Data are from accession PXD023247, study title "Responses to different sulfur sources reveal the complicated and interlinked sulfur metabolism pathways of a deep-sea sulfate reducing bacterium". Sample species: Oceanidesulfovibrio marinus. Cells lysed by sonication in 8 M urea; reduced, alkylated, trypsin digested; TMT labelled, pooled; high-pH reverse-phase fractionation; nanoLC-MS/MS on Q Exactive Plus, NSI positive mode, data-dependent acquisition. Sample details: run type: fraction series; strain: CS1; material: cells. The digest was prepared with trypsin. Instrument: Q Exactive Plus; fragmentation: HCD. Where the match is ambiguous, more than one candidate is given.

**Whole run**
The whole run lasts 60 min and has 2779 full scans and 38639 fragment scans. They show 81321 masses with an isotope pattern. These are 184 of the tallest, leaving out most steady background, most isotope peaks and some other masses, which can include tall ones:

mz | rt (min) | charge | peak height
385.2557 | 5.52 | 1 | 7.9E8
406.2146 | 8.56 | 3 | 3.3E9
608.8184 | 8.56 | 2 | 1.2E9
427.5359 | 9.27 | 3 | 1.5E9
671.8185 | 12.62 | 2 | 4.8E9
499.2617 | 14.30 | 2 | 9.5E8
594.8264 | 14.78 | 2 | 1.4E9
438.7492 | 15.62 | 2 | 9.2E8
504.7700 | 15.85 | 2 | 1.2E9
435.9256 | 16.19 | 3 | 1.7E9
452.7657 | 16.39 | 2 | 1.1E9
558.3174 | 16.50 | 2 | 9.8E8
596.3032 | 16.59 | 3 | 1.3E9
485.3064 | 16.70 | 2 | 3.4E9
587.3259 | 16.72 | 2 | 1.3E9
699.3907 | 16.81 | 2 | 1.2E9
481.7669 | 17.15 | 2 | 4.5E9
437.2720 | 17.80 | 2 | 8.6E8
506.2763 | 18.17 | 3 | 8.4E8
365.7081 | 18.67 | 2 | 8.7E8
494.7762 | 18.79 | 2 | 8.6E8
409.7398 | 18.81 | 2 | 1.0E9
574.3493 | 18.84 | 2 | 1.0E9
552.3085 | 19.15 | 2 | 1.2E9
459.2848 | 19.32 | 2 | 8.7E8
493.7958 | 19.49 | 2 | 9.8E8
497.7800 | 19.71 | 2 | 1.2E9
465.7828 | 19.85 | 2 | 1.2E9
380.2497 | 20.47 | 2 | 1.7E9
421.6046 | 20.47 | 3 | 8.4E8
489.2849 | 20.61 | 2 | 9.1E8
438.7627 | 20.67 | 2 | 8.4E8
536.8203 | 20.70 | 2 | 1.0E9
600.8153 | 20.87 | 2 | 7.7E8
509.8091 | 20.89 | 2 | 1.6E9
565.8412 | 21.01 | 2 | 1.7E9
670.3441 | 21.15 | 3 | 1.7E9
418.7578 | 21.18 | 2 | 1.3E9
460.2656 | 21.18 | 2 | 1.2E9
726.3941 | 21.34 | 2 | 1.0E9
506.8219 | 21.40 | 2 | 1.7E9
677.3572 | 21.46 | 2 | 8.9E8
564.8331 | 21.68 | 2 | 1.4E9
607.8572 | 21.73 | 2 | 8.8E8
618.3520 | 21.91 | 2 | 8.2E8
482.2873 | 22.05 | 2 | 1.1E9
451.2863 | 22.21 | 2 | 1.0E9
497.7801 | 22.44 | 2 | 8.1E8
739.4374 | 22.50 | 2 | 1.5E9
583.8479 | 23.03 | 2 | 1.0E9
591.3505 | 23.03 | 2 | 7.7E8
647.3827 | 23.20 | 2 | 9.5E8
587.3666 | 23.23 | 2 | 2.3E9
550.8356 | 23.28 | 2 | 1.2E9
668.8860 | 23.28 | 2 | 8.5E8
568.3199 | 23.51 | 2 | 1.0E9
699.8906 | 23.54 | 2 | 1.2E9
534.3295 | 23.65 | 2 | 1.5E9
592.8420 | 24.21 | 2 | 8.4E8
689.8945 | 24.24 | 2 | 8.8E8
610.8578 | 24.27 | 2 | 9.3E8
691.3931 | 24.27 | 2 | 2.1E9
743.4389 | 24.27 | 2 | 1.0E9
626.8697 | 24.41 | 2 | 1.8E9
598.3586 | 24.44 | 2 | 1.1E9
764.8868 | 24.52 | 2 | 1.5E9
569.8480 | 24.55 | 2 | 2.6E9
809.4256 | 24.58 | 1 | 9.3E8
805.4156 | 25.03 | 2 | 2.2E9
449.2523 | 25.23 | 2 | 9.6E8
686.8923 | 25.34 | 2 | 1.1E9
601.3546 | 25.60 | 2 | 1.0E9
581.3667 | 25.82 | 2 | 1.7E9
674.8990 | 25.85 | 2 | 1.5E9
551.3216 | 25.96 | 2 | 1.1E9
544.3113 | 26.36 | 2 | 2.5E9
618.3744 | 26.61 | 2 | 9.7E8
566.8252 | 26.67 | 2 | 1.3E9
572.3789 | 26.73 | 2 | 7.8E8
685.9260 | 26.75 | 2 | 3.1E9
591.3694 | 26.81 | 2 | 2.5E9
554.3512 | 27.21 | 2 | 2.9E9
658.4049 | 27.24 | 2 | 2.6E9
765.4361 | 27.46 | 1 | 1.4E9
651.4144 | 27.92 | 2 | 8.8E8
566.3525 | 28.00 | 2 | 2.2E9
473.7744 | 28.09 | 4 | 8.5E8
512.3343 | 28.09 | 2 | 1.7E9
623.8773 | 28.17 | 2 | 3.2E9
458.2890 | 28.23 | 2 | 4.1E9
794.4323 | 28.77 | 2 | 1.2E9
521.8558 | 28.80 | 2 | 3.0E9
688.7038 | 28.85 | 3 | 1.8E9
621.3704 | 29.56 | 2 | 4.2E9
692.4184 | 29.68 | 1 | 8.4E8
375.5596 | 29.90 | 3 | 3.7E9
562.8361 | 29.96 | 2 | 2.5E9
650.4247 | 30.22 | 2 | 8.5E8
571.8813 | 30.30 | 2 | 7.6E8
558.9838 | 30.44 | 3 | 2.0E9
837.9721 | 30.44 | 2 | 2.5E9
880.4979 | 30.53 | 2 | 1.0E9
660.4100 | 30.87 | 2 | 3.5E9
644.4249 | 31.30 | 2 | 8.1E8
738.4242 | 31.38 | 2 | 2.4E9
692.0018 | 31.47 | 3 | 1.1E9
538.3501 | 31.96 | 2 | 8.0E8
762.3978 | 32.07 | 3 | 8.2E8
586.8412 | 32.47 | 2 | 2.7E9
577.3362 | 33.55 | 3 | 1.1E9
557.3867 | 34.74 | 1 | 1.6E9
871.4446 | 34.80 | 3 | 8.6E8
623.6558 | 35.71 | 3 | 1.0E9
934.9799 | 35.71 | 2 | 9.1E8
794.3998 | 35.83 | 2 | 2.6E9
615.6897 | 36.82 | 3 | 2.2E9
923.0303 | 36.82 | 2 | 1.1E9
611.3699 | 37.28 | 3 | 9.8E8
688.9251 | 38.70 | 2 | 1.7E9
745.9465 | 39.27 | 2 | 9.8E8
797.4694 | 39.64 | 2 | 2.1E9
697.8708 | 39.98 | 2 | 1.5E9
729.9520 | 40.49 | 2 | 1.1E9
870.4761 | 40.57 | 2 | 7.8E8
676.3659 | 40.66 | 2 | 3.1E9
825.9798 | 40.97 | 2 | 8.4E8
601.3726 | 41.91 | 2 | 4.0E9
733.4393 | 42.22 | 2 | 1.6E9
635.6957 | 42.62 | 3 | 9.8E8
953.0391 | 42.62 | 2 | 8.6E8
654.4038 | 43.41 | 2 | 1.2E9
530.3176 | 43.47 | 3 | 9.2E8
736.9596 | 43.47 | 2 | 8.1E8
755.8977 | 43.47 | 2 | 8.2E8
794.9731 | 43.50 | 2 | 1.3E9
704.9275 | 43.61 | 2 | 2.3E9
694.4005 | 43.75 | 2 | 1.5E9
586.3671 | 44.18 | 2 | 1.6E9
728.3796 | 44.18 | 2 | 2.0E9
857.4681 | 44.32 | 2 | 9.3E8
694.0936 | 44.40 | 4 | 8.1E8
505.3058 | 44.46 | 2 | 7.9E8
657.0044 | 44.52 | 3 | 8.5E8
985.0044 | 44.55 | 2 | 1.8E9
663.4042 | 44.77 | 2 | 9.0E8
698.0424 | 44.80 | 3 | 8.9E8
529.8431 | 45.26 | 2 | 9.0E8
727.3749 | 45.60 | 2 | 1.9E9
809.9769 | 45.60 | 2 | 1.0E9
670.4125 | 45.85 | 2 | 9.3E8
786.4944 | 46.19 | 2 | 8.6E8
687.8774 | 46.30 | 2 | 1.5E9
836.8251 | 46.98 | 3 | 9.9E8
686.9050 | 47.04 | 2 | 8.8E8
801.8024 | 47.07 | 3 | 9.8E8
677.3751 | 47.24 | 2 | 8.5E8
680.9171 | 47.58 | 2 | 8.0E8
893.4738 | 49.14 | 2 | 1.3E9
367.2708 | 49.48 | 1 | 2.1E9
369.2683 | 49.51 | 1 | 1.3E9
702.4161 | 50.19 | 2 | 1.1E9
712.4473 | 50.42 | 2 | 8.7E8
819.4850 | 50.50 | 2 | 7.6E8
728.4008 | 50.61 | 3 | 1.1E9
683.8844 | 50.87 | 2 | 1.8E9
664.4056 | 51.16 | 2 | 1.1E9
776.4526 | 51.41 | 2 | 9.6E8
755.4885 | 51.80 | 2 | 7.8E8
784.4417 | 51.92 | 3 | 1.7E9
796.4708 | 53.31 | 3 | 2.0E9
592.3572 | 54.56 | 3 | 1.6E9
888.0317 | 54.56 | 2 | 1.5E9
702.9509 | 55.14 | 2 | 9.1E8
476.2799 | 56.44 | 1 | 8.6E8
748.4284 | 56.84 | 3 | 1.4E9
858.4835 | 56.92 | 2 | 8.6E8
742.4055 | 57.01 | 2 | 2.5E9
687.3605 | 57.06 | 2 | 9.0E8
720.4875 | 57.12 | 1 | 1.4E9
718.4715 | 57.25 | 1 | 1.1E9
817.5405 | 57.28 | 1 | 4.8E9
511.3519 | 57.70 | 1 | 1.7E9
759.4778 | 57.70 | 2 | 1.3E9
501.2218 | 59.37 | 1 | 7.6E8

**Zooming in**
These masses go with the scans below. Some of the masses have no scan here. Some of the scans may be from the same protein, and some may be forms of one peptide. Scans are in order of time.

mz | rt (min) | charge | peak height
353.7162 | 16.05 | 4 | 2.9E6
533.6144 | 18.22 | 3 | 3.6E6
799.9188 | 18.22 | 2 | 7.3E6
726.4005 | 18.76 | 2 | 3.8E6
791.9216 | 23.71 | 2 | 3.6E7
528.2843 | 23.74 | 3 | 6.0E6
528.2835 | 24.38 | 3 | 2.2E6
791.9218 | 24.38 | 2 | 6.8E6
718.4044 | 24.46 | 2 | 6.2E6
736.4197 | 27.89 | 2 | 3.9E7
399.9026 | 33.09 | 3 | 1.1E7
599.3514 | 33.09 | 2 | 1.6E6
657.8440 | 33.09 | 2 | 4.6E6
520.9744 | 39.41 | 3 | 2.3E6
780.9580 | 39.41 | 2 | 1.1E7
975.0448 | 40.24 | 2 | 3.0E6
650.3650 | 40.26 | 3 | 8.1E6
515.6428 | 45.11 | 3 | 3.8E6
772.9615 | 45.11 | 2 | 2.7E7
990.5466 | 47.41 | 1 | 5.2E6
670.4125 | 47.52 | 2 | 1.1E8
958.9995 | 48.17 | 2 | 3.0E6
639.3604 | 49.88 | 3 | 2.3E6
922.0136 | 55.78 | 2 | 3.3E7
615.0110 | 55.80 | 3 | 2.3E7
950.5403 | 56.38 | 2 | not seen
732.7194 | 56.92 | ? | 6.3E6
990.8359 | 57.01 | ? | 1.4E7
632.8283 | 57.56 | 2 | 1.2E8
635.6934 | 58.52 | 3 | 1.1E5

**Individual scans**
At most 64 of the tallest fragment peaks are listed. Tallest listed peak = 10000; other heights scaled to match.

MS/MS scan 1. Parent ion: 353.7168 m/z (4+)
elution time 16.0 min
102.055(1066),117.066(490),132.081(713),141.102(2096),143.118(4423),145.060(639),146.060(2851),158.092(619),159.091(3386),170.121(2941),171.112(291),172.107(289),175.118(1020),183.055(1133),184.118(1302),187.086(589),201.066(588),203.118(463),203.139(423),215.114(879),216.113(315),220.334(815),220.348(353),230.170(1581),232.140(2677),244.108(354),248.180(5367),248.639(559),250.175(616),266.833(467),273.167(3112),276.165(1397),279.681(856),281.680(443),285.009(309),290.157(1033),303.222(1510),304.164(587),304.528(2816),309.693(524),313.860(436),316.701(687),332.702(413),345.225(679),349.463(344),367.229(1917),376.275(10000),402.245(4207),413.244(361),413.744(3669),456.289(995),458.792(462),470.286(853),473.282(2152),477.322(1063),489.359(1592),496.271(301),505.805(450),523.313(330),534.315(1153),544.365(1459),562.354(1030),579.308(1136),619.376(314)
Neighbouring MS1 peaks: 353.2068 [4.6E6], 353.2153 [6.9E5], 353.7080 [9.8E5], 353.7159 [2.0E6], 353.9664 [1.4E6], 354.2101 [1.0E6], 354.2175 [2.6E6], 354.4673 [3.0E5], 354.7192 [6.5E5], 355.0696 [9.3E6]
Labelled peaks: no assignments
Plausible peptides: none found

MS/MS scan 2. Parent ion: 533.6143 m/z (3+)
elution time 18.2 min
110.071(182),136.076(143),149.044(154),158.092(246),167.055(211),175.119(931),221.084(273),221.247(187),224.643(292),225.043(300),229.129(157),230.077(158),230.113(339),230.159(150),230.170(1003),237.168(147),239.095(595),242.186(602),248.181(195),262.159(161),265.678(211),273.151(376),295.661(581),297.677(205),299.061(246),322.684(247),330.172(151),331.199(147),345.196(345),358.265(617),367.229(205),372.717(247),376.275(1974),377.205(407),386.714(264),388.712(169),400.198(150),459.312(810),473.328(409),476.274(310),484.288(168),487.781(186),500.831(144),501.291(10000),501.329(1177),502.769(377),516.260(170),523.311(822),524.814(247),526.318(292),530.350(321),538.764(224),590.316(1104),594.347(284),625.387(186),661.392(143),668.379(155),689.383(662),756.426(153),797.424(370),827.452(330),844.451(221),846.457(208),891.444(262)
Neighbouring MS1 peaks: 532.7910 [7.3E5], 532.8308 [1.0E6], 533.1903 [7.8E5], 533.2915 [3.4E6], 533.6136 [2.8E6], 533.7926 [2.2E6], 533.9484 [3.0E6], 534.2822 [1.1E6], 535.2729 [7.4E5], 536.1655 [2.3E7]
Labelled peaks: y2-CH4SO²⁺ at 230.16 | whole tag at 230.17 | y2²⁺ at 262.16 | y3-CH4SO²⁺ at 265.68 | y3²⁺ at 297.68 | y1-H2O at 358.27 | y1 at 376.28 | b1 at 377.21 | y2-CH4SO at 459.31 | b2 at 476.27 | y2 at 523.31 | b3-CH4SO at 526.32 | y3-CH4SO at 530.35 | b3 at 590.32 | y3 at 594.35 | b4-CH4SO at 625.39 | a4 at 661.39 | b4 at 689.38 | b6 at 891.44
Plausible peptides:
1) [TMT6plex]-M[Oxidation]VNVSDNAM[Oxidation]K[TMT6plex] (0.99)

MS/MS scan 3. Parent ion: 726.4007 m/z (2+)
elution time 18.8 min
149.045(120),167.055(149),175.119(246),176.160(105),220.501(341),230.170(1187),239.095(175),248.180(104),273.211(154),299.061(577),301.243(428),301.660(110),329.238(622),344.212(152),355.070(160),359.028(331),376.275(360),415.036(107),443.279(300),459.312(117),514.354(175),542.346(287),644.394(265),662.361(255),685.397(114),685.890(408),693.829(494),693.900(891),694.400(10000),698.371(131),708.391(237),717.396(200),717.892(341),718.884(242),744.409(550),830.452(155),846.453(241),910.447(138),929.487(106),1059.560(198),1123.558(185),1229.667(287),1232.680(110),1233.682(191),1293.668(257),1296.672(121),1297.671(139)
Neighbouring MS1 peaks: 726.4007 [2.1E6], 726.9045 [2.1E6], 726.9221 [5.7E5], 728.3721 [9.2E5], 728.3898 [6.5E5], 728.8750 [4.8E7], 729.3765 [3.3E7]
Compared with scan 2, the neutral mass is about 147.03 Da lighter. Recurring here: scan 2's y1. Moved by the same mass: scan 2's b2 to 329.24 (b1 here), b3 to 443.28 (b2 here), b4 to 542.35 (b3 here), b6 to 744.41 (b5 here).
Labelled peaks: whole tag at 230.17 | a1 at 301.24 | b1 at 329.24 | y1 at 376.28 | b2 at 443.28 | y2-CH4SO at 459.31 | a3 at 514.35 | b3 at 542.35 | y4-CH4SO at 644.39 | precursor-CH4SO²⁺ at 694.40 | y4 at 708.39 | precursor-H2O²⁺ at 717.40 | precursor-NH3²⁺ at 717.89 | b5 at 744.41 | y6-CH4SO at 846.45 | y6 at 910.45 | b7 at 929.49 | y8-CH4SO at 1059.56 | y8 at 1123.56
Plausible peptides:
1) [TMT6plex]-VNVSDNAM[Oxidation]K[TMT6plex] (0.99)

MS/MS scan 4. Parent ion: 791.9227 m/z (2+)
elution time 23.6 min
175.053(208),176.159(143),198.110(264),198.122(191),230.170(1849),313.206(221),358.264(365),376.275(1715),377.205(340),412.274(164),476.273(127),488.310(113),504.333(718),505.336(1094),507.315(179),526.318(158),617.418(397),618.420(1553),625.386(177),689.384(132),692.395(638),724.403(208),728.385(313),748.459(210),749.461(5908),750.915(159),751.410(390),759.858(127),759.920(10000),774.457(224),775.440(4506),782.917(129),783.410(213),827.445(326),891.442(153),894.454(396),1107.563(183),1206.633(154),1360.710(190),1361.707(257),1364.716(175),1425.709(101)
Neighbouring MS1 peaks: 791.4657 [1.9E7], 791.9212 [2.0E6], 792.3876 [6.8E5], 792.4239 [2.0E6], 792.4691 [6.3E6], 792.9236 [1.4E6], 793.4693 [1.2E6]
Relative to scan 2, this peptide measures about 15.99 Da lighter. Recurring here: scan 2's b1, b2, b4, b6 and y1. Moved by the same mass: scan 2's y2 to 507.32.
Labelled peaks: whole tag at 230.17 | y1-H2O at 358.26 | y1 at 376.28 | b1 at 377.21 | b2-CH4SO at 412.27 | b2 at 476.27 | y2 at 507.32 | b3-CH4SO at 526.32 | b4-CH4SO at 625.39 | b4 at 689.38 | y4 at 692.40 | precursor-CH4SO²⁺ at 759.92 | precursor-H2O²⁺ at 782.92 | precursor-NH3²⁺ at 783.41 | b6-CH4SO at 827.45 | b6 at 891.44 | y6 at 894.45 | y8 at 1107.56 | y9 at 1206.63
Plausible peptides:
1) [TMT6plex]-M[Oxidation]VNVSDNAMK[TMT6plex] (0.90)

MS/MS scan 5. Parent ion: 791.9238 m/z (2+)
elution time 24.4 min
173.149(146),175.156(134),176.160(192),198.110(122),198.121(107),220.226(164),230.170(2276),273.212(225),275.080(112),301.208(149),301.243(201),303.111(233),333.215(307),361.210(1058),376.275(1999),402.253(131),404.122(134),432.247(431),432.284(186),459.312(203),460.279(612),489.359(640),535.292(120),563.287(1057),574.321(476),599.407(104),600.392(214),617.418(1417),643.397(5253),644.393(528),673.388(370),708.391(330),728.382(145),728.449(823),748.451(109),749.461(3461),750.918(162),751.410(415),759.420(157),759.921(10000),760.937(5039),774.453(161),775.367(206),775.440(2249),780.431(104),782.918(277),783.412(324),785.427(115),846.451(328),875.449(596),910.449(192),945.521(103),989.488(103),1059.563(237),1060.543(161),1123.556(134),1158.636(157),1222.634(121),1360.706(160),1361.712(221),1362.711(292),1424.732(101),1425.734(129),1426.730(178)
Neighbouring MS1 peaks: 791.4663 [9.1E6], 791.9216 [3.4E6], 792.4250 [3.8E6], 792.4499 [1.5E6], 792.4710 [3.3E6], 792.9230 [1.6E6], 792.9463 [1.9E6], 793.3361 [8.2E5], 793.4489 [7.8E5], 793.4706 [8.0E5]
Against scan 2, this peptide measures about 15.99 Da lighter. Recurring here: scan 2's y1. Moved by the same mass: that scan's b1 to 361.21, b2 to 460.28, b3 to 574.32, b4 to 673.39, b6 to 875.45.
Labelled peaks: whole tag at 230.17 | a1 at 333.22 | b1 at 361.21 | y1 at 376.28 | a2 at 432.28 | y2-CH4SO at 459.31 | b2 at 460.28 | b3 at 574.32 | y4-CH4SO at 644.39 | b4 at 673.39 | y4 at 708.39 | y5-CH4SO at 759.42 | precursor-CH4SO²⁺ at 759.92 | precursor-H2O²⁺ at 782.92 | precursor-NH3²⁺ at 783.41 | y6-CH4SO at 846.45 | b6 at 875.45 | y6 at 910.45 | y7-CH4SO at 945.52 | b7 at 989.49 | y8-CH4SO at 1059.56 | y8 at 1123.56 | y9-CH4SO at 1158.64 | y9 at 1222.63
Plausible peptides:
1) [TMT6plex]-MVNVSDNAM[Oxidation]K[TMT6plex] (0.99)

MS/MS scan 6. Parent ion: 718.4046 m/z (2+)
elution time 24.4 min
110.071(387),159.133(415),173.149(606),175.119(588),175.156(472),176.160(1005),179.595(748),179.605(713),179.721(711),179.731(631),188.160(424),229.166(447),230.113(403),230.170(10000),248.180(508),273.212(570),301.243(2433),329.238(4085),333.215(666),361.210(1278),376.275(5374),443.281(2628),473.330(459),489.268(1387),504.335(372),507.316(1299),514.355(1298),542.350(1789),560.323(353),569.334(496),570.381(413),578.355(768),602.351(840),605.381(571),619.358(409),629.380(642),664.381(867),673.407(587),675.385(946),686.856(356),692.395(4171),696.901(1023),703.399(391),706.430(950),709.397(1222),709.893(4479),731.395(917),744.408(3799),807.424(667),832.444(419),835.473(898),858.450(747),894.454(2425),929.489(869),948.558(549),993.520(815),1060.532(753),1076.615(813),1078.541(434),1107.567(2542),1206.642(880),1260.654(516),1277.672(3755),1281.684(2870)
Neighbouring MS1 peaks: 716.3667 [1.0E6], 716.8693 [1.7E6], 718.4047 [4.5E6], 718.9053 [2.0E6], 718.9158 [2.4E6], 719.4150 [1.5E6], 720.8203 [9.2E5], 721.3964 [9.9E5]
Relative to scan 3, the neutral mass is about 15.99 Da lighter. Shared peaks include that scan's b1, b2, b3, b5, b7 and y1. Shifted by that mass: scan 3's y4 to 692.40, y6 to 894.45, y8 to 1107.57.
Labelled peaks: whole tag at 230.17 | a1 at 301.24 | b1 at 329.24 | y1 at 376.28 | b2 at 443.28 | y2 at 507.32 | a3 at 514.36 | b3 at 542.35 | y3 at 578.36 | b4 at 629.38 | y4 at 692.40 | precursor-H2O²⁺ at 709.40 | precursor-NH3²⁺ at 709.89 | b5 at 744.41 | y5 at 807.42 | b6 at 858.45 | y6 at 894.45 | b7 at 929.49 | y7 at 993.52 | b8 at 1060.53 | y8 at 1107.57
Plausible peptides:
1) [TMT6plex]-VNVSDNAMK[TMT6plex] (0.99)

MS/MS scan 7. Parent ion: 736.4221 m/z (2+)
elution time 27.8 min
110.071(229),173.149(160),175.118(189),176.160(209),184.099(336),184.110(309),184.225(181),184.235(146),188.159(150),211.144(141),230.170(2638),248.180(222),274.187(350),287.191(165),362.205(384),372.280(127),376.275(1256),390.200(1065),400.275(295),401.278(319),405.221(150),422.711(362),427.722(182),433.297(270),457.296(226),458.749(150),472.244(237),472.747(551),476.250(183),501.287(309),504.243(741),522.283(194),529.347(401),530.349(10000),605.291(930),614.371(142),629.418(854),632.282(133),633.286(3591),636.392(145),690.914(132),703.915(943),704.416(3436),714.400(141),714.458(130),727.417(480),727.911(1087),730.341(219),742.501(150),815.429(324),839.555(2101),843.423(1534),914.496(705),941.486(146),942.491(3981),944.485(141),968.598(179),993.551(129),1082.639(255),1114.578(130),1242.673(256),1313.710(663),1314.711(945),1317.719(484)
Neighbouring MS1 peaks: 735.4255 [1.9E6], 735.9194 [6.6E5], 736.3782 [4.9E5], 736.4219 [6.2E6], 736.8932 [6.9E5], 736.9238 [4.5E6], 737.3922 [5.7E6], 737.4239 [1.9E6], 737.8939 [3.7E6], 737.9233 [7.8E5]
Labelled peaks: internal PL at 211.14 | whole tag at 230.17 | a1 at 362.21 | y1 at 376.28 | b1 at 390.20 | y2 at 433.30 | a2 at 476.25 | b2 at 504.24 | y3 at 530.35 | a3 at 605.29 | y4 at 629.42 | b3 at 633.29 | precursor-H2O²⁺ at 727.42 | precursor-NH3²⁺ at 727.91 | b4 at 730.34 | y5 at 742.50 | a5 at 815.43 | y6 at 839.56 | b5 at 843.42 | a6 at 914.50 | b6 at 942.49 | y7 at 968.60 | y8 at 1082.64
Plausible peptides:
1) [TMT6plex]-C[Carbamidomethyl]NEPLVPGK[TMT6plex] (0.99)

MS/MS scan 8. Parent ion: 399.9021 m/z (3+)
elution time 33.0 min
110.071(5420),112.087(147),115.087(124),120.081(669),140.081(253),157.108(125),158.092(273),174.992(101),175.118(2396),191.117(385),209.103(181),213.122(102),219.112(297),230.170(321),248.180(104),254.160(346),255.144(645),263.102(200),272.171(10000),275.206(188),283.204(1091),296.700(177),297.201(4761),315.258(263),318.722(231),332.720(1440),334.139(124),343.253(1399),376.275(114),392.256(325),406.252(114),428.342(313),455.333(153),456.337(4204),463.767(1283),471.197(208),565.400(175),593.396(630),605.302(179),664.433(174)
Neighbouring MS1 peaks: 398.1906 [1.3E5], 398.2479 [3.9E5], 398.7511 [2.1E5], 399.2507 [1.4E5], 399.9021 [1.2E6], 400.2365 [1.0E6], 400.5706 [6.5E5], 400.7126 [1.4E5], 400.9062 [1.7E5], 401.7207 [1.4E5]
Labelled peaks: imm. H at 110.07 | imm. R-NH3 at 112.09 | imm. F at 120.08 | y1-H2O at 157.11 | y1-NH3 at 158.09 | y1 at 175.12 | internal AF-CO at 191.12 | internal HA at 209.10 | internal AF at 219.11 | whole tag at 230.17 | y2-H2O at 254.16 | y2-NH3 at 255.14 | internal FD at 263.10 | y2 at 272.17 | b3²⁺ at 297.20 | a1 at 315.26 | b4²⁺ at 332.72 | internal AFD at 334.14 | b1 at 343.25 | b5²⁺ at 406.25 | a2 at 428.34 | b2 at 456.34 | b6²⁺ at 463.77 | internal HAFD at 471.20 | a3 at 565.40 | b3 at 593.40 | y5 at 605.30 | b4 at 664.43
Plausible peptides:
1) [TMT6plex]-LLHAFDPR (0.99)

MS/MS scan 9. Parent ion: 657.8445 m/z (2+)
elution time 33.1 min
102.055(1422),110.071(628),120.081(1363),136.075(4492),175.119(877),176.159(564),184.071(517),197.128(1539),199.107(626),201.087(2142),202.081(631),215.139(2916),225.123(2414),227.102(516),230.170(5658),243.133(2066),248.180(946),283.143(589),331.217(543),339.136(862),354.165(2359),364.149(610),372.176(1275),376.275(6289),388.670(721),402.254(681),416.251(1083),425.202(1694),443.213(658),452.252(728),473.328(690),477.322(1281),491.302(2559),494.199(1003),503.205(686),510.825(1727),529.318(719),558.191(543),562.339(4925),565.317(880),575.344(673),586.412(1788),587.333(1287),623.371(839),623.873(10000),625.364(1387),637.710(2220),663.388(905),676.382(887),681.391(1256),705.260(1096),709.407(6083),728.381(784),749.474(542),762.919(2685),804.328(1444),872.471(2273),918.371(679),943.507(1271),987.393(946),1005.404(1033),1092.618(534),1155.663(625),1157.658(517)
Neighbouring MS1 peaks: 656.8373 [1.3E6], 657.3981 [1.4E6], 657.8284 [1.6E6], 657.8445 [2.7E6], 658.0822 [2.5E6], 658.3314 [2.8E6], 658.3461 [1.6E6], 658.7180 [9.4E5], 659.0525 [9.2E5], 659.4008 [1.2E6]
Labelled peaks: a1 at 102.06 | imm. F at 120.08 | imm. Y at 136.08 | internal EA at 201.09 | a2 at 215.14 | b2-H2O at 225.12 | whole tag at 230.17 | b2 at 243.13 | b3-H2O at 354.17 | internal EAY at 364.15 | b3 at 372.18 | y1 at 376.28 | b4-H2O at 425.20 | b4 at 443.21 | y2 at 491.30 | y3 at 562.34 | y4 at 709.41 | y5 at 872.47 | y6 at 943.51
Plausible peptides:
1) ELEAYFADK[TMT6plex] (0.99)

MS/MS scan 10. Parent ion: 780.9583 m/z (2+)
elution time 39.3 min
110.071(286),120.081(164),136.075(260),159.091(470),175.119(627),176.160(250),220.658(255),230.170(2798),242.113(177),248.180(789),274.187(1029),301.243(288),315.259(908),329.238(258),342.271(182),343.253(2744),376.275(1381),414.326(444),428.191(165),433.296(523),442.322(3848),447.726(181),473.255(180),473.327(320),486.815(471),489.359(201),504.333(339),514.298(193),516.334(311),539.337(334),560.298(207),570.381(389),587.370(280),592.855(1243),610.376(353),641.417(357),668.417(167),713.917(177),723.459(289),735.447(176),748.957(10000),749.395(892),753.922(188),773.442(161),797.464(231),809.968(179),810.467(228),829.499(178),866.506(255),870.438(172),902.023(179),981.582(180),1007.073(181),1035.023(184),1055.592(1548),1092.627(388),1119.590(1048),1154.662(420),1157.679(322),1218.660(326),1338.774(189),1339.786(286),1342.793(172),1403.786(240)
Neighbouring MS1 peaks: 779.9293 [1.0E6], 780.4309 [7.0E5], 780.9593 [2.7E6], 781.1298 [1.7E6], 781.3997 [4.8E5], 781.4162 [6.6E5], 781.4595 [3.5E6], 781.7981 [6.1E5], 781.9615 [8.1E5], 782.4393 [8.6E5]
Labelled peaks: whole tag at 230.17 | a1 at 315.26 | b1 at 343.25 | y1 at 376.28 | a2 at 414.33 | y2 at 433.30 | b2 at 442.32 | y3-CH4SO at 516.33 | y8²⁺ at 560.30 | y4-CH4SO at 587.37 | b4 at 668.42 | precursor-CH4SO²⁺ at 748.96 | b5 at 797.46 | y6-CH4SO at 829.50 | b7 at 981.58 | y8-CH4SO at 1055.59 | y8 at 1119.59 | y9-CH4SO at 1154.66 | y9 at 1218.66
Plausible peptides:
1) [TMT6plex]-IVPEELAM[Oxidation]GK[TMT6plex] (0.99)

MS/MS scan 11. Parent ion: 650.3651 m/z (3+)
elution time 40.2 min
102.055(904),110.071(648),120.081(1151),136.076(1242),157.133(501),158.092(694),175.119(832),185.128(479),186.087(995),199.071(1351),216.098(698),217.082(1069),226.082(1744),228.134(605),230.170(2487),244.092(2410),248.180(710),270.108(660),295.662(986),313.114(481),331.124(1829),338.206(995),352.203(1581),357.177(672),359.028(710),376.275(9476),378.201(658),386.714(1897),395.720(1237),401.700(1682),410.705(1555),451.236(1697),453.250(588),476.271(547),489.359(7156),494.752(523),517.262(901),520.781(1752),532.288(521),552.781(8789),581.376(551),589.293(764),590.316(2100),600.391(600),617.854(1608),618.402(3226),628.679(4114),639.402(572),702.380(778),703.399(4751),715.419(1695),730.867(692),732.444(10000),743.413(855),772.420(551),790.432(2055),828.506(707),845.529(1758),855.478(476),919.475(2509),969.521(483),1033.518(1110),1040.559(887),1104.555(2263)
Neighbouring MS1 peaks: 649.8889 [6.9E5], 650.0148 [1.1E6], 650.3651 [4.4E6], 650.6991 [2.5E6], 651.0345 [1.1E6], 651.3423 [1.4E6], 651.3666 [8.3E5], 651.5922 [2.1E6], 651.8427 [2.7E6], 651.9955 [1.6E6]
Labelled peaks: imm. E at 102.06 | internal AI-CO at 157.13 | internal NA-CO at 158.09 | internal AI at 185.13 | internal NA at 186.09 | internal SE-H2O at 199.07 | internal EN-CO at 216.10 | internal SE at 217.08 | internal EN-H2O at 226.08 | internal NI at 228.13 | whole tag at 230.17 | internal EN at 244.09 | internal SEN-H2O at 313.11 | internal SEN at 331.12 | internal INE at 357.18 | y1 at 376.28 | b2 at 476.27 | y2 at 489.36 | b3 at 590.32 | y3-H2O at 600.39 | y3 at 618.40 | b4-CH4SO at 639.40 | b4 at 703.40 | y4-NH3 at 715.42 | y4 at 732.44 | b5-H2O at 772.42 | b5 at 790.43 | y5-NH3 at 828.51 | y5 at 845.53 | b6-CH4SO at 855.48 | b6 at 919.48 | b7-CH4SO at 969.52 | b7 at 1033.52 | b8-CH4SO at 1040.56 | b8 at 1104.56
Plausible peptides:
1) [TMT6plex]-M[Oxidation]VNISENAINELK[TMT6plex] (0.99)

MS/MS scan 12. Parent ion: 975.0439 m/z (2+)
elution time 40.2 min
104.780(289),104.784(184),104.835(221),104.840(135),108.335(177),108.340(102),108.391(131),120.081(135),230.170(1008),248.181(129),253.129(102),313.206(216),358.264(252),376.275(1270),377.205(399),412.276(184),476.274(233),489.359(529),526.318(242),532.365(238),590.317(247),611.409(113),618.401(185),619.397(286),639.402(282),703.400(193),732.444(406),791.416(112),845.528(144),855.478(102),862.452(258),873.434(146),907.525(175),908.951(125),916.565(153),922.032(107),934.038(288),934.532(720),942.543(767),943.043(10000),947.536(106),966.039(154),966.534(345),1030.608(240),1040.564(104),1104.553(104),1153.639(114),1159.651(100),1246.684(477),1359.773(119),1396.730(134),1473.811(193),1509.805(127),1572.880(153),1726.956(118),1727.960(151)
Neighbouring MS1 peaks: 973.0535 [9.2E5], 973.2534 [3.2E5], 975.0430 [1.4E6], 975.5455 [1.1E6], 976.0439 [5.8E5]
The same neutral mass as scan 11, at another charge and at about the same time. Recurring here: scan 11's b3, b4, b8, y1, y2, y3, y4 and y5.
Labelled peaks: whole tag at 230.17 | y1-H2O at 358.26 | y1 at 376.28 | b1 at 377.21 | b2-CH4SO at 412.28 | b2 at 476.27 | y2 at 489.36 | b3-CH4SO at 526.32 | b3 at 590.32 | y3 at 618.40 | b4-CH4SO at 639.40 | b4 at 703.40 | y4 at 732.44 | y5 at 845.53 | b6-CH4SO at 855.48 | y6 at 916.57 | precursor-CH4SO²⁺ at 943.04 | precursor-H2O²⁺ at 966.04 | precursor-NH3²⁺ at 966.53 | y7 at 1030.61 | b8 at 1104.55 | b9-CH4SO at 1153.64 | y8 at 1159.65 | y9 at 1246.68 | y10 at 1359.77 | b11-CH4SO at 1396.73 | y11 at 1473.81 | b12-CH4SO at 1509.81 | y12 at 1572.88
Plausible peptides:
1) [TMT6plex]-M[Oxidation]VNISENAINELK[TMT6plex] (0.99)

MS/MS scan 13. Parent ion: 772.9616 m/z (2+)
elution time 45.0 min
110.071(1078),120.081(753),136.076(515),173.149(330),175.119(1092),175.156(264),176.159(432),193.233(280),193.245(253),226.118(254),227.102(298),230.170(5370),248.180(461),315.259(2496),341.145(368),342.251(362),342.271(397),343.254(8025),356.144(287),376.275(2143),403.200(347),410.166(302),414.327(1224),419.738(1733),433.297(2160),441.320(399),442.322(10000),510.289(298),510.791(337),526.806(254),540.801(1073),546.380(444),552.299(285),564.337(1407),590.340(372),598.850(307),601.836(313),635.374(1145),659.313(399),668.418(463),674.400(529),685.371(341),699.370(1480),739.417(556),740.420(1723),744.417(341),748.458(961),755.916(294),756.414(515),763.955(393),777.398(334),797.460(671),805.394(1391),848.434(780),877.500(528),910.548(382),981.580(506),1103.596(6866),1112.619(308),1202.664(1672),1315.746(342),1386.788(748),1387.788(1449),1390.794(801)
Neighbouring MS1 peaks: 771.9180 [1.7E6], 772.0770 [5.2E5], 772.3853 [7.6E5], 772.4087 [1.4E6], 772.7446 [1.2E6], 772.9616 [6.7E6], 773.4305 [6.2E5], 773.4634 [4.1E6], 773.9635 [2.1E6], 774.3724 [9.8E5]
Relative to scan 10, this peptide measures about 15.99 Da lighter. Recurring here: that scan's b1, b2, b4, b5, b7, y1 and y2. Shifted by that mass, divided by the ion's charge: scan 10's y8 to 1103.60, y8²⁺ to 552.30, y9 to 1202.66.
Labelled peaks: internal PE at 227.10 | whole tag at 230.17 | a1 at 315.26 | b1 at 343.25 | internal PEE at 356.14 | y1 at 376.28 | a2 at 414.33 | y2 at 433.30 | b2 at 442.32 | y8²⁺ at 552.30 | y3 at 564.34 | y9²⁺ at 601.84 | y4 at 635.37 | b4 at 668.42 | y5 at 748.46 | precursor-H2O²⁺ at 763.96 | b5 at 797.46 | y6 at 877.50 | b6 at 910.55 | b7 at 981.58 | y8 at 1103.60 | b8 at 1112.62 | y9 at 1202.66
Plausible peptides:
1) [TMT6plex]-IVPEELAMGK[TMT6plex] (0.99)

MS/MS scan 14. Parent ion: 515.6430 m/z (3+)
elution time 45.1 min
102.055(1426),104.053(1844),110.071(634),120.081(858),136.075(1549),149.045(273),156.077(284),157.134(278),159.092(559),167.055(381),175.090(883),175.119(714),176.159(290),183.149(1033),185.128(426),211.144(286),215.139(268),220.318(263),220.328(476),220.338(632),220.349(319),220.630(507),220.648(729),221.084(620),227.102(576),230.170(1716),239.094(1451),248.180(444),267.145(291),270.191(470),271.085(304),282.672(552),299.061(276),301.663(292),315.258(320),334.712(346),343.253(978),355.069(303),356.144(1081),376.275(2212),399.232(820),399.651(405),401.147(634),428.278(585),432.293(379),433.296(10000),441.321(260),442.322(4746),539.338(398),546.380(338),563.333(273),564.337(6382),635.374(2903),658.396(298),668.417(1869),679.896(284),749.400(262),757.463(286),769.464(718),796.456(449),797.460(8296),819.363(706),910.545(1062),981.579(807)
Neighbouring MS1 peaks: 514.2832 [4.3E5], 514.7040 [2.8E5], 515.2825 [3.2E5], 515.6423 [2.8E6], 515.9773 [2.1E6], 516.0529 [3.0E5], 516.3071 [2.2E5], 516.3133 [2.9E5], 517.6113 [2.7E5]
The same neutral mass as scan 13, in a different charge state and at about the same time. The peaks in common include that scan's b4, b5, b6, b7, y1, y2, y3 and y4.
Labelled peaks: imm. E at 102.06 | imm. M at 104.05 | internal LA-CO at 157.13 | internal LA at 185.13 | internal PE at 227.10 | whole tag at 230.17 | y3²⁺ at 282.67 | a1 at 315.26 | b1 at 343.25 | internal PEE at 356.14 | y1 at 376.28 | y2 at 433.30 | b2 at 442.32 | y3 at 564.34 | y4 at 635.37 | b4 at 668.42 | a5 at 769.46 | b5 at 797.46 | b6 at 910.55 | b7 at 981.58
Plausible peptides:
1) [TMT6plex]-IVPEELAMGK[TMT6plex] (0.99)

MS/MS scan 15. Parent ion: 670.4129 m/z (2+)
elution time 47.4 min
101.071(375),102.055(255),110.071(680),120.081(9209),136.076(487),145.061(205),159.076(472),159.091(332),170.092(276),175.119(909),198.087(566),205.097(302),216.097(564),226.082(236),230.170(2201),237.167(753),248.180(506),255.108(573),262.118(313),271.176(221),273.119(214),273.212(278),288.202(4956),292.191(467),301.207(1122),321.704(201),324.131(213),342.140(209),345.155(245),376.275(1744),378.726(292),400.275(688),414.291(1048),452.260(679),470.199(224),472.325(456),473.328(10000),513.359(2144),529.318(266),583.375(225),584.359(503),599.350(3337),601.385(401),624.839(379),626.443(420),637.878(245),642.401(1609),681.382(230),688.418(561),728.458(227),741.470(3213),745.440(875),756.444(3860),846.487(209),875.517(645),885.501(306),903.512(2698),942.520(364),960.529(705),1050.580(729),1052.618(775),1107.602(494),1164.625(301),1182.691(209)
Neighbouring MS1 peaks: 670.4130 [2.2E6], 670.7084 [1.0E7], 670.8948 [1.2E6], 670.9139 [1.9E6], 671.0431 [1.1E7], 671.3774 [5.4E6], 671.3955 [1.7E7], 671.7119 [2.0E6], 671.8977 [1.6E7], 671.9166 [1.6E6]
Labelled peaks: y1 at 175.12 | whole tag at 230.17 | y2-NH3 at 271.18 | a1 at 273.21 | y2 at 288.20 | b1 at 301.21 | b2 at 400.28 | b3 at 513.36 | y5 at 599.35 | b4 at 626.44 | b5 at 741.47 | b8 at 1052.62
Plausible peptides:
1) [TMT6plex]-AVLLDPVDLR (0.90)

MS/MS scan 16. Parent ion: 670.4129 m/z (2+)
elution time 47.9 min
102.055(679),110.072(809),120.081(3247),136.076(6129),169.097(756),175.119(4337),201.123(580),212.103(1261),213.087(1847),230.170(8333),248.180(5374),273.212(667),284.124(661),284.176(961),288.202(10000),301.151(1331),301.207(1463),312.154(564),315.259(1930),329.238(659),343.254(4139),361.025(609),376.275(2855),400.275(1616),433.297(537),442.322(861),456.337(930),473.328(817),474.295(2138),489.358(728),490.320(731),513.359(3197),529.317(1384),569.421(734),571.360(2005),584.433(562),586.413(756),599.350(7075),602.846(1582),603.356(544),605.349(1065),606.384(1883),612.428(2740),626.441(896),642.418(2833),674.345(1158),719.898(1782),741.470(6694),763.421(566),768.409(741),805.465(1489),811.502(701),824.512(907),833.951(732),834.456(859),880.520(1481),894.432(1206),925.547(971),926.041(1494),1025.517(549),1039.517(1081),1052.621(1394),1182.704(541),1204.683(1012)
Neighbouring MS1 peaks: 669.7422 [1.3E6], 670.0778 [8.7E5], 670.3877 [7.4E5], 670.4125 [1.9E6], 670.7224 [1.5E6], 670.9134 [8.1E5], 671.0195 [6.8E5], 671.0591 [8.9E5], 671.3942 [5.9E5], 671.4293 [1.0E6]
Same precursor as scan 15. Recurring here: that scan's b2, b3, b4, b5, b8, y1, y2 and y5.
Labelled peaks: y1 at 175.12 | whole tag at 230.17 | a1 at 273.21 | y2 at 288.20 | b1 at 301.21 | internal DPV at 312.15 | b2 at 400.28 | b3 at 513.36 | y5 at 599.35 | b4 at 626.44 | b5 at 741.47 | b8 at 1052.62
Plausible peptides:
1) [TMT6plex]-AVLLDPVDLR (0.90)
Another precursor seems to contribute: [TMT6plex]-LLGVPDYEGYAEEVAR, charge 3, m/z 670.69; its peaks: b2 at 456.34 | b4 at 612.43 | y6 at 674.35 | b6 at 824.51 | y8 at 894.43

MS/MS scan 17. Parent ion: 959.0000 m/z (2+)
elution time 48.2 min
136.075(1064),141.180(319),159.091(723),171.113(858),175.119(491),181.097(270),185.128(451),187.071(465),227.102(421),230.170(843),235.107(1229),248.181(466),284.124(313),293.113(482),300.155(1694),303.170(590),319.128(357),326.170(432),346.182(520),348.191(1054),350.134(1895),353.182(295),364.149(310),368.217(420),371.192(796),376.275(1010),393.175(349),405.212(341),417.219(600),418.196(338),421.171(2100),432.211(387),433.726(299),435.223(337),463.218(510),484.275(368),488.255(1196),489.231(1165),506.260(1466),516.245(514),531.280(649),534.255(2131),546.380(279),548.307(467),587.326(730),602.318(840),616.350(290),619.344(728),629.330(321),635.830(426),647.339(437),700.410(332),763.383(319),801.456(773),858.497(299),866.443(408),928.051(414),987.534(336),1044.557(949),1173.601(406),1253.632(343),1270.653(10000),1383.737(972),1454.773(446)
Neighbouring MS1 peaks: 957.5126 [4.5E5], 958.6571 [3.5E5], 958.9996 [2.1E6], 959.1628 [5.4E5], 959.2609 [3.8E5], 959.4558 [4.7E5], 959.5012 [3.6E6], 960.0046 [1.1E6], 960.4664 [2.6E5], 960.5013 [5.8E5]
Labelled peaks: imm. Y at 136.08 | imm. W at 159.09 | b2 at 171.11 | y1 at 175.12 | internal AL at 185.13 | internal GE at 187.07 | internal PE at 227.10 | internal YA at 235.11 | internal PEG at 284.12 | internal EY at 293.11 | b3 at 300.16 | y3 at 346.18 | internal YAL at 348.19 | internal GEY at 350.13 | internal EYA at 364.15 | y4 at 417.22 | internal GEYA at 421.17 | a4 at 435.22 | b4 at 463.22 | y5 at 488.26 | a5 at 506.26 | b5-H2O at 516.25 | b5 at 534.26 | y6 at 587.33 | a6 at 619.34 | b6-H2O at 629.33 | y12²⁺ at 635.83 | b6 at 647.34 | y7 at 700.41 | y8 at 801.46 | y9 at 987.53 | y10 at 1044.56 | y11 at 1173.60 | y12-NH3 at 1253.63 | y12 at 1270.65 | y13 at 1383.74 | y14 at 1454.77
Plausible peptides:
1) LGEYALPEGWTIVAAGNR (0.99)

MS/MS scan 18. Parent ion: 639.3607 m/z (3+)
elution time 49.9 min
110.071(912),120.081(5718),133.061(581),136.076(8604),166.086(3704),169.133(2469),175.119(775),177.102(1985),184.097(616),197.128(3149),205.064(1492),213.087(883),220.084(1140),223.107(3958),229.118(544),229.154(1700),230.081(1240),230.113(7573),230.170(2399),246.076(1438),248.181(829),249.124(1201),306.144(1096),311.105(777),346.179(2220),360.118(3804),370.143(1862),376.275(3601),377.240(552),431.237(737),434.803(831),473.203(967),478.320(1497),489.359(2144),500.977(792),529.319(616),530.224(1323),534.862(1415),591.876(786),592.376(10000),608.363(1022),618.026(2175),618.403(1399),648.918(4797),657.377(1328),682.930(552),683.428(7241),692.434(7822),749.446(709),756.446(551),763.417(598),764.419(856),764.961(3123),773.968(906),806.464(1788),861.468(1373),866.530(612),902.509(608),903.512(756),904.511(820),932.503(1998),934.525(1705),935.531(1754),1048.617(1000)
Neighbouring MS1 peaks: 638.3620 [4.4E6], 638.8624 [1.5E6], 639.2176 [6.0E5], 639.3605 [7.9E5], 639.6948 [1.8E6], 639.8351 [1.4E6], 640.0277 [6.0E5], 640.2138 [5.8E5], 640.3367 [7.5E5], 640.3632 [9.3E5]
Labelled peaks: imm. F at 120.08 | imm. Y at 136.08 | y1 at 166.09 | internal M[Oxidation]G at 205.06 | y2 at 223.11 | internal ID at 229.12 | whole tag at 230.17 | y3-CH4SO at 306.14 | internal YM[Oxidation] at 311.11 | y3 at 370.14 | b4²⁺ at 434.80 | b5²⁺ at 478.32 | b6²⁺ at 534.86 | b7²⁺ at 592.38 | precursor-CH4SO³⁺ at 618.03 | b8²⁺ at 648.92 | b9-H2O²⁺ at 683.43 | b9²⁺ at 692.43 | b10-H2O²⁺ at 764.96 | b10²⁺ at 773.97
Plausible peptides:
1) [TMT6plex]-AK[TMT6plex]PISIDLSYM[Oxidation]GF (0.75)
2) [TMT6plex]-AK[TMT6plex]PISIDISYM[Oxidation]GF (0.20)
The I/L forms fit the peaks equally well.

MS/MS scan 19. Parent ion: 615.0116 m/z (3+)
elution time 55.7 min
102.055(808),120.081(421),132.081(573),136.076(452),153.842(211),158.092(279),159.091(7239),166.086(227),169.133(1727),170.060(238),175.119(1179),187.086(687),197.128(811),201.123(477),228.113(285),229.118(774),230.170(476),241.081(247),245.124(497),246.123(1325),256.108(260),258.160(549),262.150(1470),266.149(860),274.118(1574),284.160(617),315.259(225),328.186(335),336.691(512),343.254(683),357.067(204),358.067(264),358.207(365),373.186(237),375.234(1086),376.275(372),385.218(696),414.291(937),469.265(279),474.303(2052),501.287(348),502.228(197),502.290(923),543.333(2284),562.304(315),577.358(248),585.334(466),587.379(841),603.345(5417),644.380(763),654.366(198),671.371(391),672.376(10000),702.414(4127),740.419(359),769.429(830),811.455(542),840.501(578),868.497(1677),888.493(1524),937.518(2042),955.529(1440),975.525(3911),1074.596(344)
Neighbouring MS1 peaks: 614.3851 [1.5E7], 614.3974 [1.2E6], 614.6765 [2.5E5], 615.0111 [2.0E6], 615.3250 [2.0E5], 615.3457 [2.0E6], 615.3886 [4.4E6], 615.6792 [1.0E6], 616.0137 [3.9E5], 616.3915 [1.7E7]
Labelled peaks: imm. E at 102.06 | y1-NH3 at 158.09 | imm. W at 159.09 | internal PV-CO at 169.13 | y1 at 175.12 | internal PV at 197.13 | internal LS at 201.12 | internal VE at 229.12 | whole tag at 230.17 | y2-NH3 at 245.12 | internal SW-CO at 246.12 | internal SW-H2O at 256.11 | y2 at 262.15 | internal PVS-H2O at 266.15 | internal SW at 274.12 | internal PVS at 284.16 | a1 at 315.26 | internal VEV at 328.19 | b1 at 343.25 | y3-NH3 at 358.21 | internal VSW at 373.19 | y3 at 375.23 | b2 at 414.29 | y4 at 474.30 | internal SWVE at 502.23 | b3 at 543.33 | y5-H2O at 585.33 | y5 at 603.35 | a4 at 644.38 | b4-H2O at 654.37 | b4 at 672.38 | y6 at 702.41 | b5 at 769.43 | a6 at 840.50 | b6 at 868.50 | y7 at 888.49 | b7-H2O at 937.52 | b7 at 955.53 | y8 at 975.53 | y9 at 1074.60
Plausible peptides:
1) [TMT6plex]-LAEEPVSWVEVLSR (0.99)

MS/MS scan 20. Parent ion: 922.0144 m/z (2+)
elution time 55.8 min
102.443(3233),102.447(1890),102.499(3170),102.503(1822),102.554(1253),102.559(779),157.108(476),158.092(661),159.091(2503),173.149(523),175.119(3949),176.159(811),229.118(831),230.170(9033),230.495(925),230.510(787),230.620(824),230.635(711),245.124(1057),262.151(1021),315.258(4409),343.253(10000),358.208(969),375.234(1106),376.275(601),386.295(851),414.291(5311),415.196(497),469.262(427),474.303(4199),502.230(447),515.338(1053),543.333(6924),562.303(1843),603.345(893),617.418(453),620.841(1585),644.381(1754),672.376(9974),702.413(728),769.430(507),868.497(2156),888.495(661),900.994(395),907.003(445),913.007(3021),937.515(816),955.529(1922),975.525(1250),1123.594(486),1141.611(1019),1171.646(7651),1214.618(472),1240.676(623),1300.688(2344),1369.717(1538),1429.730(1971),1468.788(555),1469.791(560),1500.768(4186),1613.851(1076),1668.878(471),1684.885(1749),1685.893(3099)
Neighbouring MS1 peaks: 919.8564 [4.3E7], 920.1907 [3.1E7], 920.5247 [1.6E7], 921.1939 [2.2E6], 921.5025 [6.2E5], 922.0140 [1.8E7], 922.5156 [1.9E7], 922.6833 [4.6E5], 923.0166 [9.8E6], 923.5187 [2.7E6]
Same neutral mass as scan 19, in a different charge state and at about the same time. Shared peaks include scan 19's y1, y2, y3, y4, y5, y6, y7 and y8.
Labelled peaks: y1-H2O at 157.11 | y1-NH3 at 158.09 | imm. W at 159.09 | y1 at 175.12 | internal VE at 229.12 | whole tag at 230.17 | y2-NH3 at 245.12 | y2 at 262.15 | a1 at 315.26 | b1 at 343.25 | y3-NH3 at 358.21 | y3 at 375.23 | a2 at 386.30 | b2 at 414.29 | internal WVE at 415.20 | y4 at 474.30 | internal SWVE at 502.23 | a3 at 515.34 | b3 at 543.33 | y5 at 603.35 | a4 at 644.38 | b4 at 672.38 | y6 at 702.41 | b5 at 769.43 | b6 at 868.50 | y7 at 888.50 | precursor-H2O²⁺ at 913.01 | b7-H2O at 937.52 | b7 at 955.53 | y8 at 975.53 | b8-H2O at 1123.59 | b8 at 1141.61 | y10 at 1171.65 | b9 at 1240.68 | y11 at 1300.69 | b10 at 1369.72 | y12 at 1429.73 | b11 at 1468.79 | b11+i at 1469.79 | y13 at 1500.77
Plausible peptides:
1) [TMT6plex]-LAEEPVSWVEVLSR (0.99)

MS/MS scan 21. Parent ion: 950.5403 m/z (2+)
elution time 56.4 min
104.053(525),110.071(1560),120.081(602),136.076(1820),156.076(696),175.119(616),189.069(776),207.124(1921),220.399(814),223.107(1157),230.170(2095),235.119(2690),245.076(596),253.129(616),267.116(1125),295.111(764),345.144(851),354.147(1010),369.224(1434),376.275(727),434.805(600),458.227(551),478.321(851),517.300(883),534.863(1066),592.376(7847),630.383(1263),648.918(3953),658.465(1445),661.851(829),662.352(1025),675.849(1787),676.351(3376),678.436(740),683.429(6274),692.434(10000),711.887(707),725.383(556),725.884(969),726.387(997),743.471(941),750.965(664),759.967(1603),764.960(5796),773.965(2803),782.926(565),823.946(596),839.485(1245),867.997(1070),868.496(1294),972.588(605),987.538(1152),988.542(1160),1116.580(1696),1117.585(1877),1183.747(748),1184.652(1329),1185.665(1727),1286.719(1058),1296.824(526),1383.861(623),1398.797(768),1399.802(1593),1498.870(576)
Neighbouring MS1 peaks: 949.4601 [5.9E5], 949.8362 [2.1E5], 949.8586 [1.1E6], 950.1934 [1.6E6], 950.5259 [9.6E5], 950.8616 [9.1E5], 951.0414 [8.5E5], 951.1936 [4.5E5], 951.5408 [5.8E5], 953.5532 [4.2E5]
Labelled peaks: imm. M at 104.05 | imm. F at 120.08 | imm. Y at 136.08 | internal MG at 189.07 | y2 at 223.11 | whole tag at 230.17 | internal YM-CO at 267.12 | internal YM at 295.11 | y3 at 354.15 | b6²⁺ at 534.86 | b7²⁺ at 592.38 | b8²⁺ at 648.92 | b2 at 658.47 | b9-H2O²⁺ at 683.43 | b9²⁺ at 692.43 | b10-H2O²⁺ at 764.96 | b10²⁺ at 773.97 | b11²⁺ at 839.49 | b12²⁺ at 868.00 | b12²⁺+i at 868.50 | b7 at 1183.75 | b8 at 1296.82 | b9 at 1383.86
Plausible peptides:
1) [TMT6plex]-AK[TMT6plex]PISIDLSYMGF (0.75)
2) [TMT6plex]-AK[TMT6plex]PISIDISYMGF (0.20)
The I/L forms fit the peaks equally well.

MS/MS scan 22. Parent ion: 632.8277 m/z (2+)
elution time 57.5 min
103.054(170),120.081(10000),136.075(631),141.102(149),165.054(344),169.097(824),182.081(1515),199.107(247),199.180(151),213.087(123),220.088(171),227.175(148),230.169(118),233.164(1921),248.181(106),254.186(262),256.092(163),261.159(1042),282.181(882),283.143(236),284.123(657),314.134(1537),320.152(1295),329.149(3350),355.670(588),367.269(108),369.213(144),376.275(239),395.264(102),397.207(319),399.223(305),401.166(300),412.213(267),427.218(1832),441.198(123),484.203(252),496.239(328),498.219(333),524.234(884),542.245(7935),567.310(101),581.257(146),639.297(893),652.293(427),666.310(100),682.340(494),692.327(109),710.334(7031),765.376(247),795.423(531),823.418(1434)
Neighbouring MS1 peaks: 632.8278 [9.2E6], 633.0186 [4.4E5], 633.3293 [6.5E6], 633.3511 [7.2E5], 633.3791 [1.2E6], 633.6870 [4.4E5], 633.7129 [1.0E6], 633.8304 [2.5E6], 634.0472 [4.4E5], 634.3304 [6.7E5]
Labelled peaks: whole tag at 230.17 | y1 at 376.28 | y5²⁺ at 412.21 | y5 at 823.42
Plausible peptides:
1) [Acetyl]-VNVSDNAM[Oxidation]K[TMT6plex] (0.80)

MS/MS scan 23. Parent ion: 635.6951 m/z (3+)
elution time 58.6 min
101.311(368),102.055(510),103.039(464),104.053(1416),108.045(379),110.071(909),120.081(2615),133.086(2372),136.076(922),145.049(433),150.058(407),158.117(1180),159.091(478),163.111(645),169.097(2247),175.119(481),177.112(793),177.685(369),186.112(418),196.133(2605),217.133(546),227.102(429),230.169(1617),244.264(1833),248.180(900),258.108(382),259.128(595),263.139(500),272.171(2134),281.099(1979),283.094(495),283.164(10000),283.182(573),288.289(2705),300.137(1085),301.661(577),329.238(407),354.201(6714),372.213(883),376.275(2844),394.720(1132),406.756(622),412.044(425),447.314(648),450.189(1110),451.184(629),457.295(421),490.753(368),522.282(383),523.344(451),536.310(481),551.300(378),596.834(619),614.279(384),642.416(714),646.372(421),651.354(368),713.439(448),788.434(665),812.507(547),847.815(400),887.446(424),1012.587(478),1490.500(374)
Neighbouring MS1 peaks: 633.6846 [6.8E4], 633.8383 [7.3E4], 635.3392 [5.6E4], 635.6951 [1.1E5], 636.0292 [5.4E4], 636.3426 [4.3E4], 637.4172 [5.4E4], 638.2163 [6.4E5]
Labelled peaks: no assignments
Plausible peptides: unidentified

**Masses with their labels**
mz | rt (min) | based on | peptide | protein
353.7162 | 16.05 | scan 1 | unknown | -
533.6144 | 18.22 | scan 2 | [TMT6plex]-M[Oxidation]VNVSDNAM[Oxidation]K[TMT6plex] | Adhesin (A0A6P1ZI98)
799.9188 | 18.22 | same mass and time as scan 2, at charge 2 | [TMT6plex]-M[Oxidation]VNVSDNAM[Oxidation]K[TMT6plex] | Adhesin (A0A6P1ZI98)
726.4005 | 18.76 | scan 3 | [TMT6plex]-VNVSDNAM[Oxidation]K[TMT6plex] | Adhesin (A0A6P1ZI98)
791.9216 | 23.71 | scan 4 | [TMT6plex]-M[Oxidation]VNVSDNAMK[TMT6plex] | Adhesin (A0A6P1ZI98)
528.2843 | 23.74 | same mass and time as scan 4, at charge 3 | [TMT6plex]-M[Oxidation]VNVSDNAMK[TMT6plex] | Adhesin (A0A6P1ZI98)
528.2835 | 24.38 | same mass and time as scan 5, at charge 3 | [TMT6plex]-MVNVSDNAM[Oxidation]K[TMT6plex] | Adhesin (A0A6P1ZI98)
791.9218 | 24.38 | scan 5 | [TMT6plex]-MVNVSDNAM[Oxidation]K[TMT6plex] | Adhesin (A0A6P1ZI98)
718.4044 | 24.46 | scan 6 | [TMT6plex]-VNVSDNAMK[TMT6plex] | Adhesin (A0A6P1ZI98)
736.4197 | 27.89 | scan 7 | [TMT6plex]-C[Carbamidomethyl]NEPLVPGK[TMT6plex] | DNA-binding protein (A0ABX6NHQ1)
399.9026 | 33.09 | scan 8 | [TMT6plex]-LLHAFDPR | MoxR family ATPase (A0ABX6NEF7)
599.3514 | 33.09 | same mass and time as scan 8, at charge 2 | [TMT6plex]-LLHAFDPR | MoxR family ATPase (A0ABX6NEF7)
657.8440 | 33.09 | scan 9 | ELEAYFADK[TMT6plex] | Adhesin (A0A6P1ZI98)
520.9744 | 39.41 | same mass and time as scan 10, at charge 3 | [TMT6plex]-IVPEELAM[Oxidation]GK[TMT6plex] | DNA-binding protein (A0ABX6NHQ1)
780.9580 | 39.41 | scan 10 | [TMT6plex]-IVPEELAM[Oxidation]GK[TMT6plex] | DNA-binding protein (A0ABX6NHQ1)
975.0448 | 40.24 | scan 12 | [TMT6plex]-M[Oxidation]VNISENAINELK[TMT6plex] | a variant or close relative of Adhesin (A0A6P1ZI98)
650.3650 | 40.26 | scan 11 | [TMT6plex]-M[Oxidation]VNISENAINELK[TMT6plex] | a variant or close relative of Adhesin (A0A6P1ZI98)
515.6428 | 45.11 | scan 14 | [TMT6plex]-IVPEELAMGK[TMT6plex] | DNA-binding protein (A0ABX6NHQ1)
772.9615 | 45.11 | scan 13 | [TMT6plex]-IVPEELAMGK[TMT6plex] | DNA-binding protein (A0ABX6NHQ1)
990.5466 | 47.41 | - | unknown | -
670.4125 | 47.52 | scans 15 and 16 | [TMT6plex]-AVLLDPVDLR | MoxR family ATPase (A0ABX6NEF7)
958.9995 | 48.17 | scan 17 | LGEYALPEGWTIVAAGNR | MoxR family ATPase (A0ABX6NEF7)
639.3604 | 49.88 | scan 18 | [TMT6plex]-AK[TMT6plex]PISIDLSYM[Oxidation]GF (I or L uncertain) | Adhesin (A0A6P1ZI98)
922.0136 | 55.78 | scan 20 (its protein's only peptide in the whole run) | [TMT6plex]-LAEEPVSWVEVLSR | Tetratricopeptide repeat protein (A0ABX6NC98) (rests on one peptide)
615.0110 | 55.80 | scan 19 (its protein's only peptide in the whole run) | [TMT6plex]-LAEEPVSWVEVLSR | Tetratricopeptide repeat protein (A0ABX6NC98) (rests on one peptide)
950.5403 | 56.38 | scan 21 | [TMT6plex]-AK[TMT6plex]PISIDLSYMGF (I or L uncertain) | Adhesin (A0A6P1ZI98)
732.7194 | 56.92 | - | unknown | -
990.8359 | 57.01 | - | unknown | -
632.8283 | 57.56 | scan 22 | [Acetyl]-VNVSDNAM[Oxidation]K[TMT6plex] (uncertain) | Adhesin (A0A6P1ZI98), if the peptide is right
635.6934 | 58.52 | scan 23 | unknown | -

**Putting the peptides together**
- Scans 2, 3, 4, 5, 6, 9, 11, 12, 18 and 21: 5 peptides of Adhesin (DQK91_06585, A0A6P1ZI98) or of its close relatives. Scan 22 may belong here too.
- Scans 7, 10, 13 and 14: 2 peptides of DNA-binding protein (E8L03_11890, A0ABX6NHQ1). These scans cover residues 19-27 and 51-60 of its 71 residues.
- Scans 8, 15, 16 and 17: 3 peptides of MoxR family ATPase (E8L03_08680, A0ABX6NEF7). These scans cover residues 50-59, 111-128 and 181-188 of its 328 residues.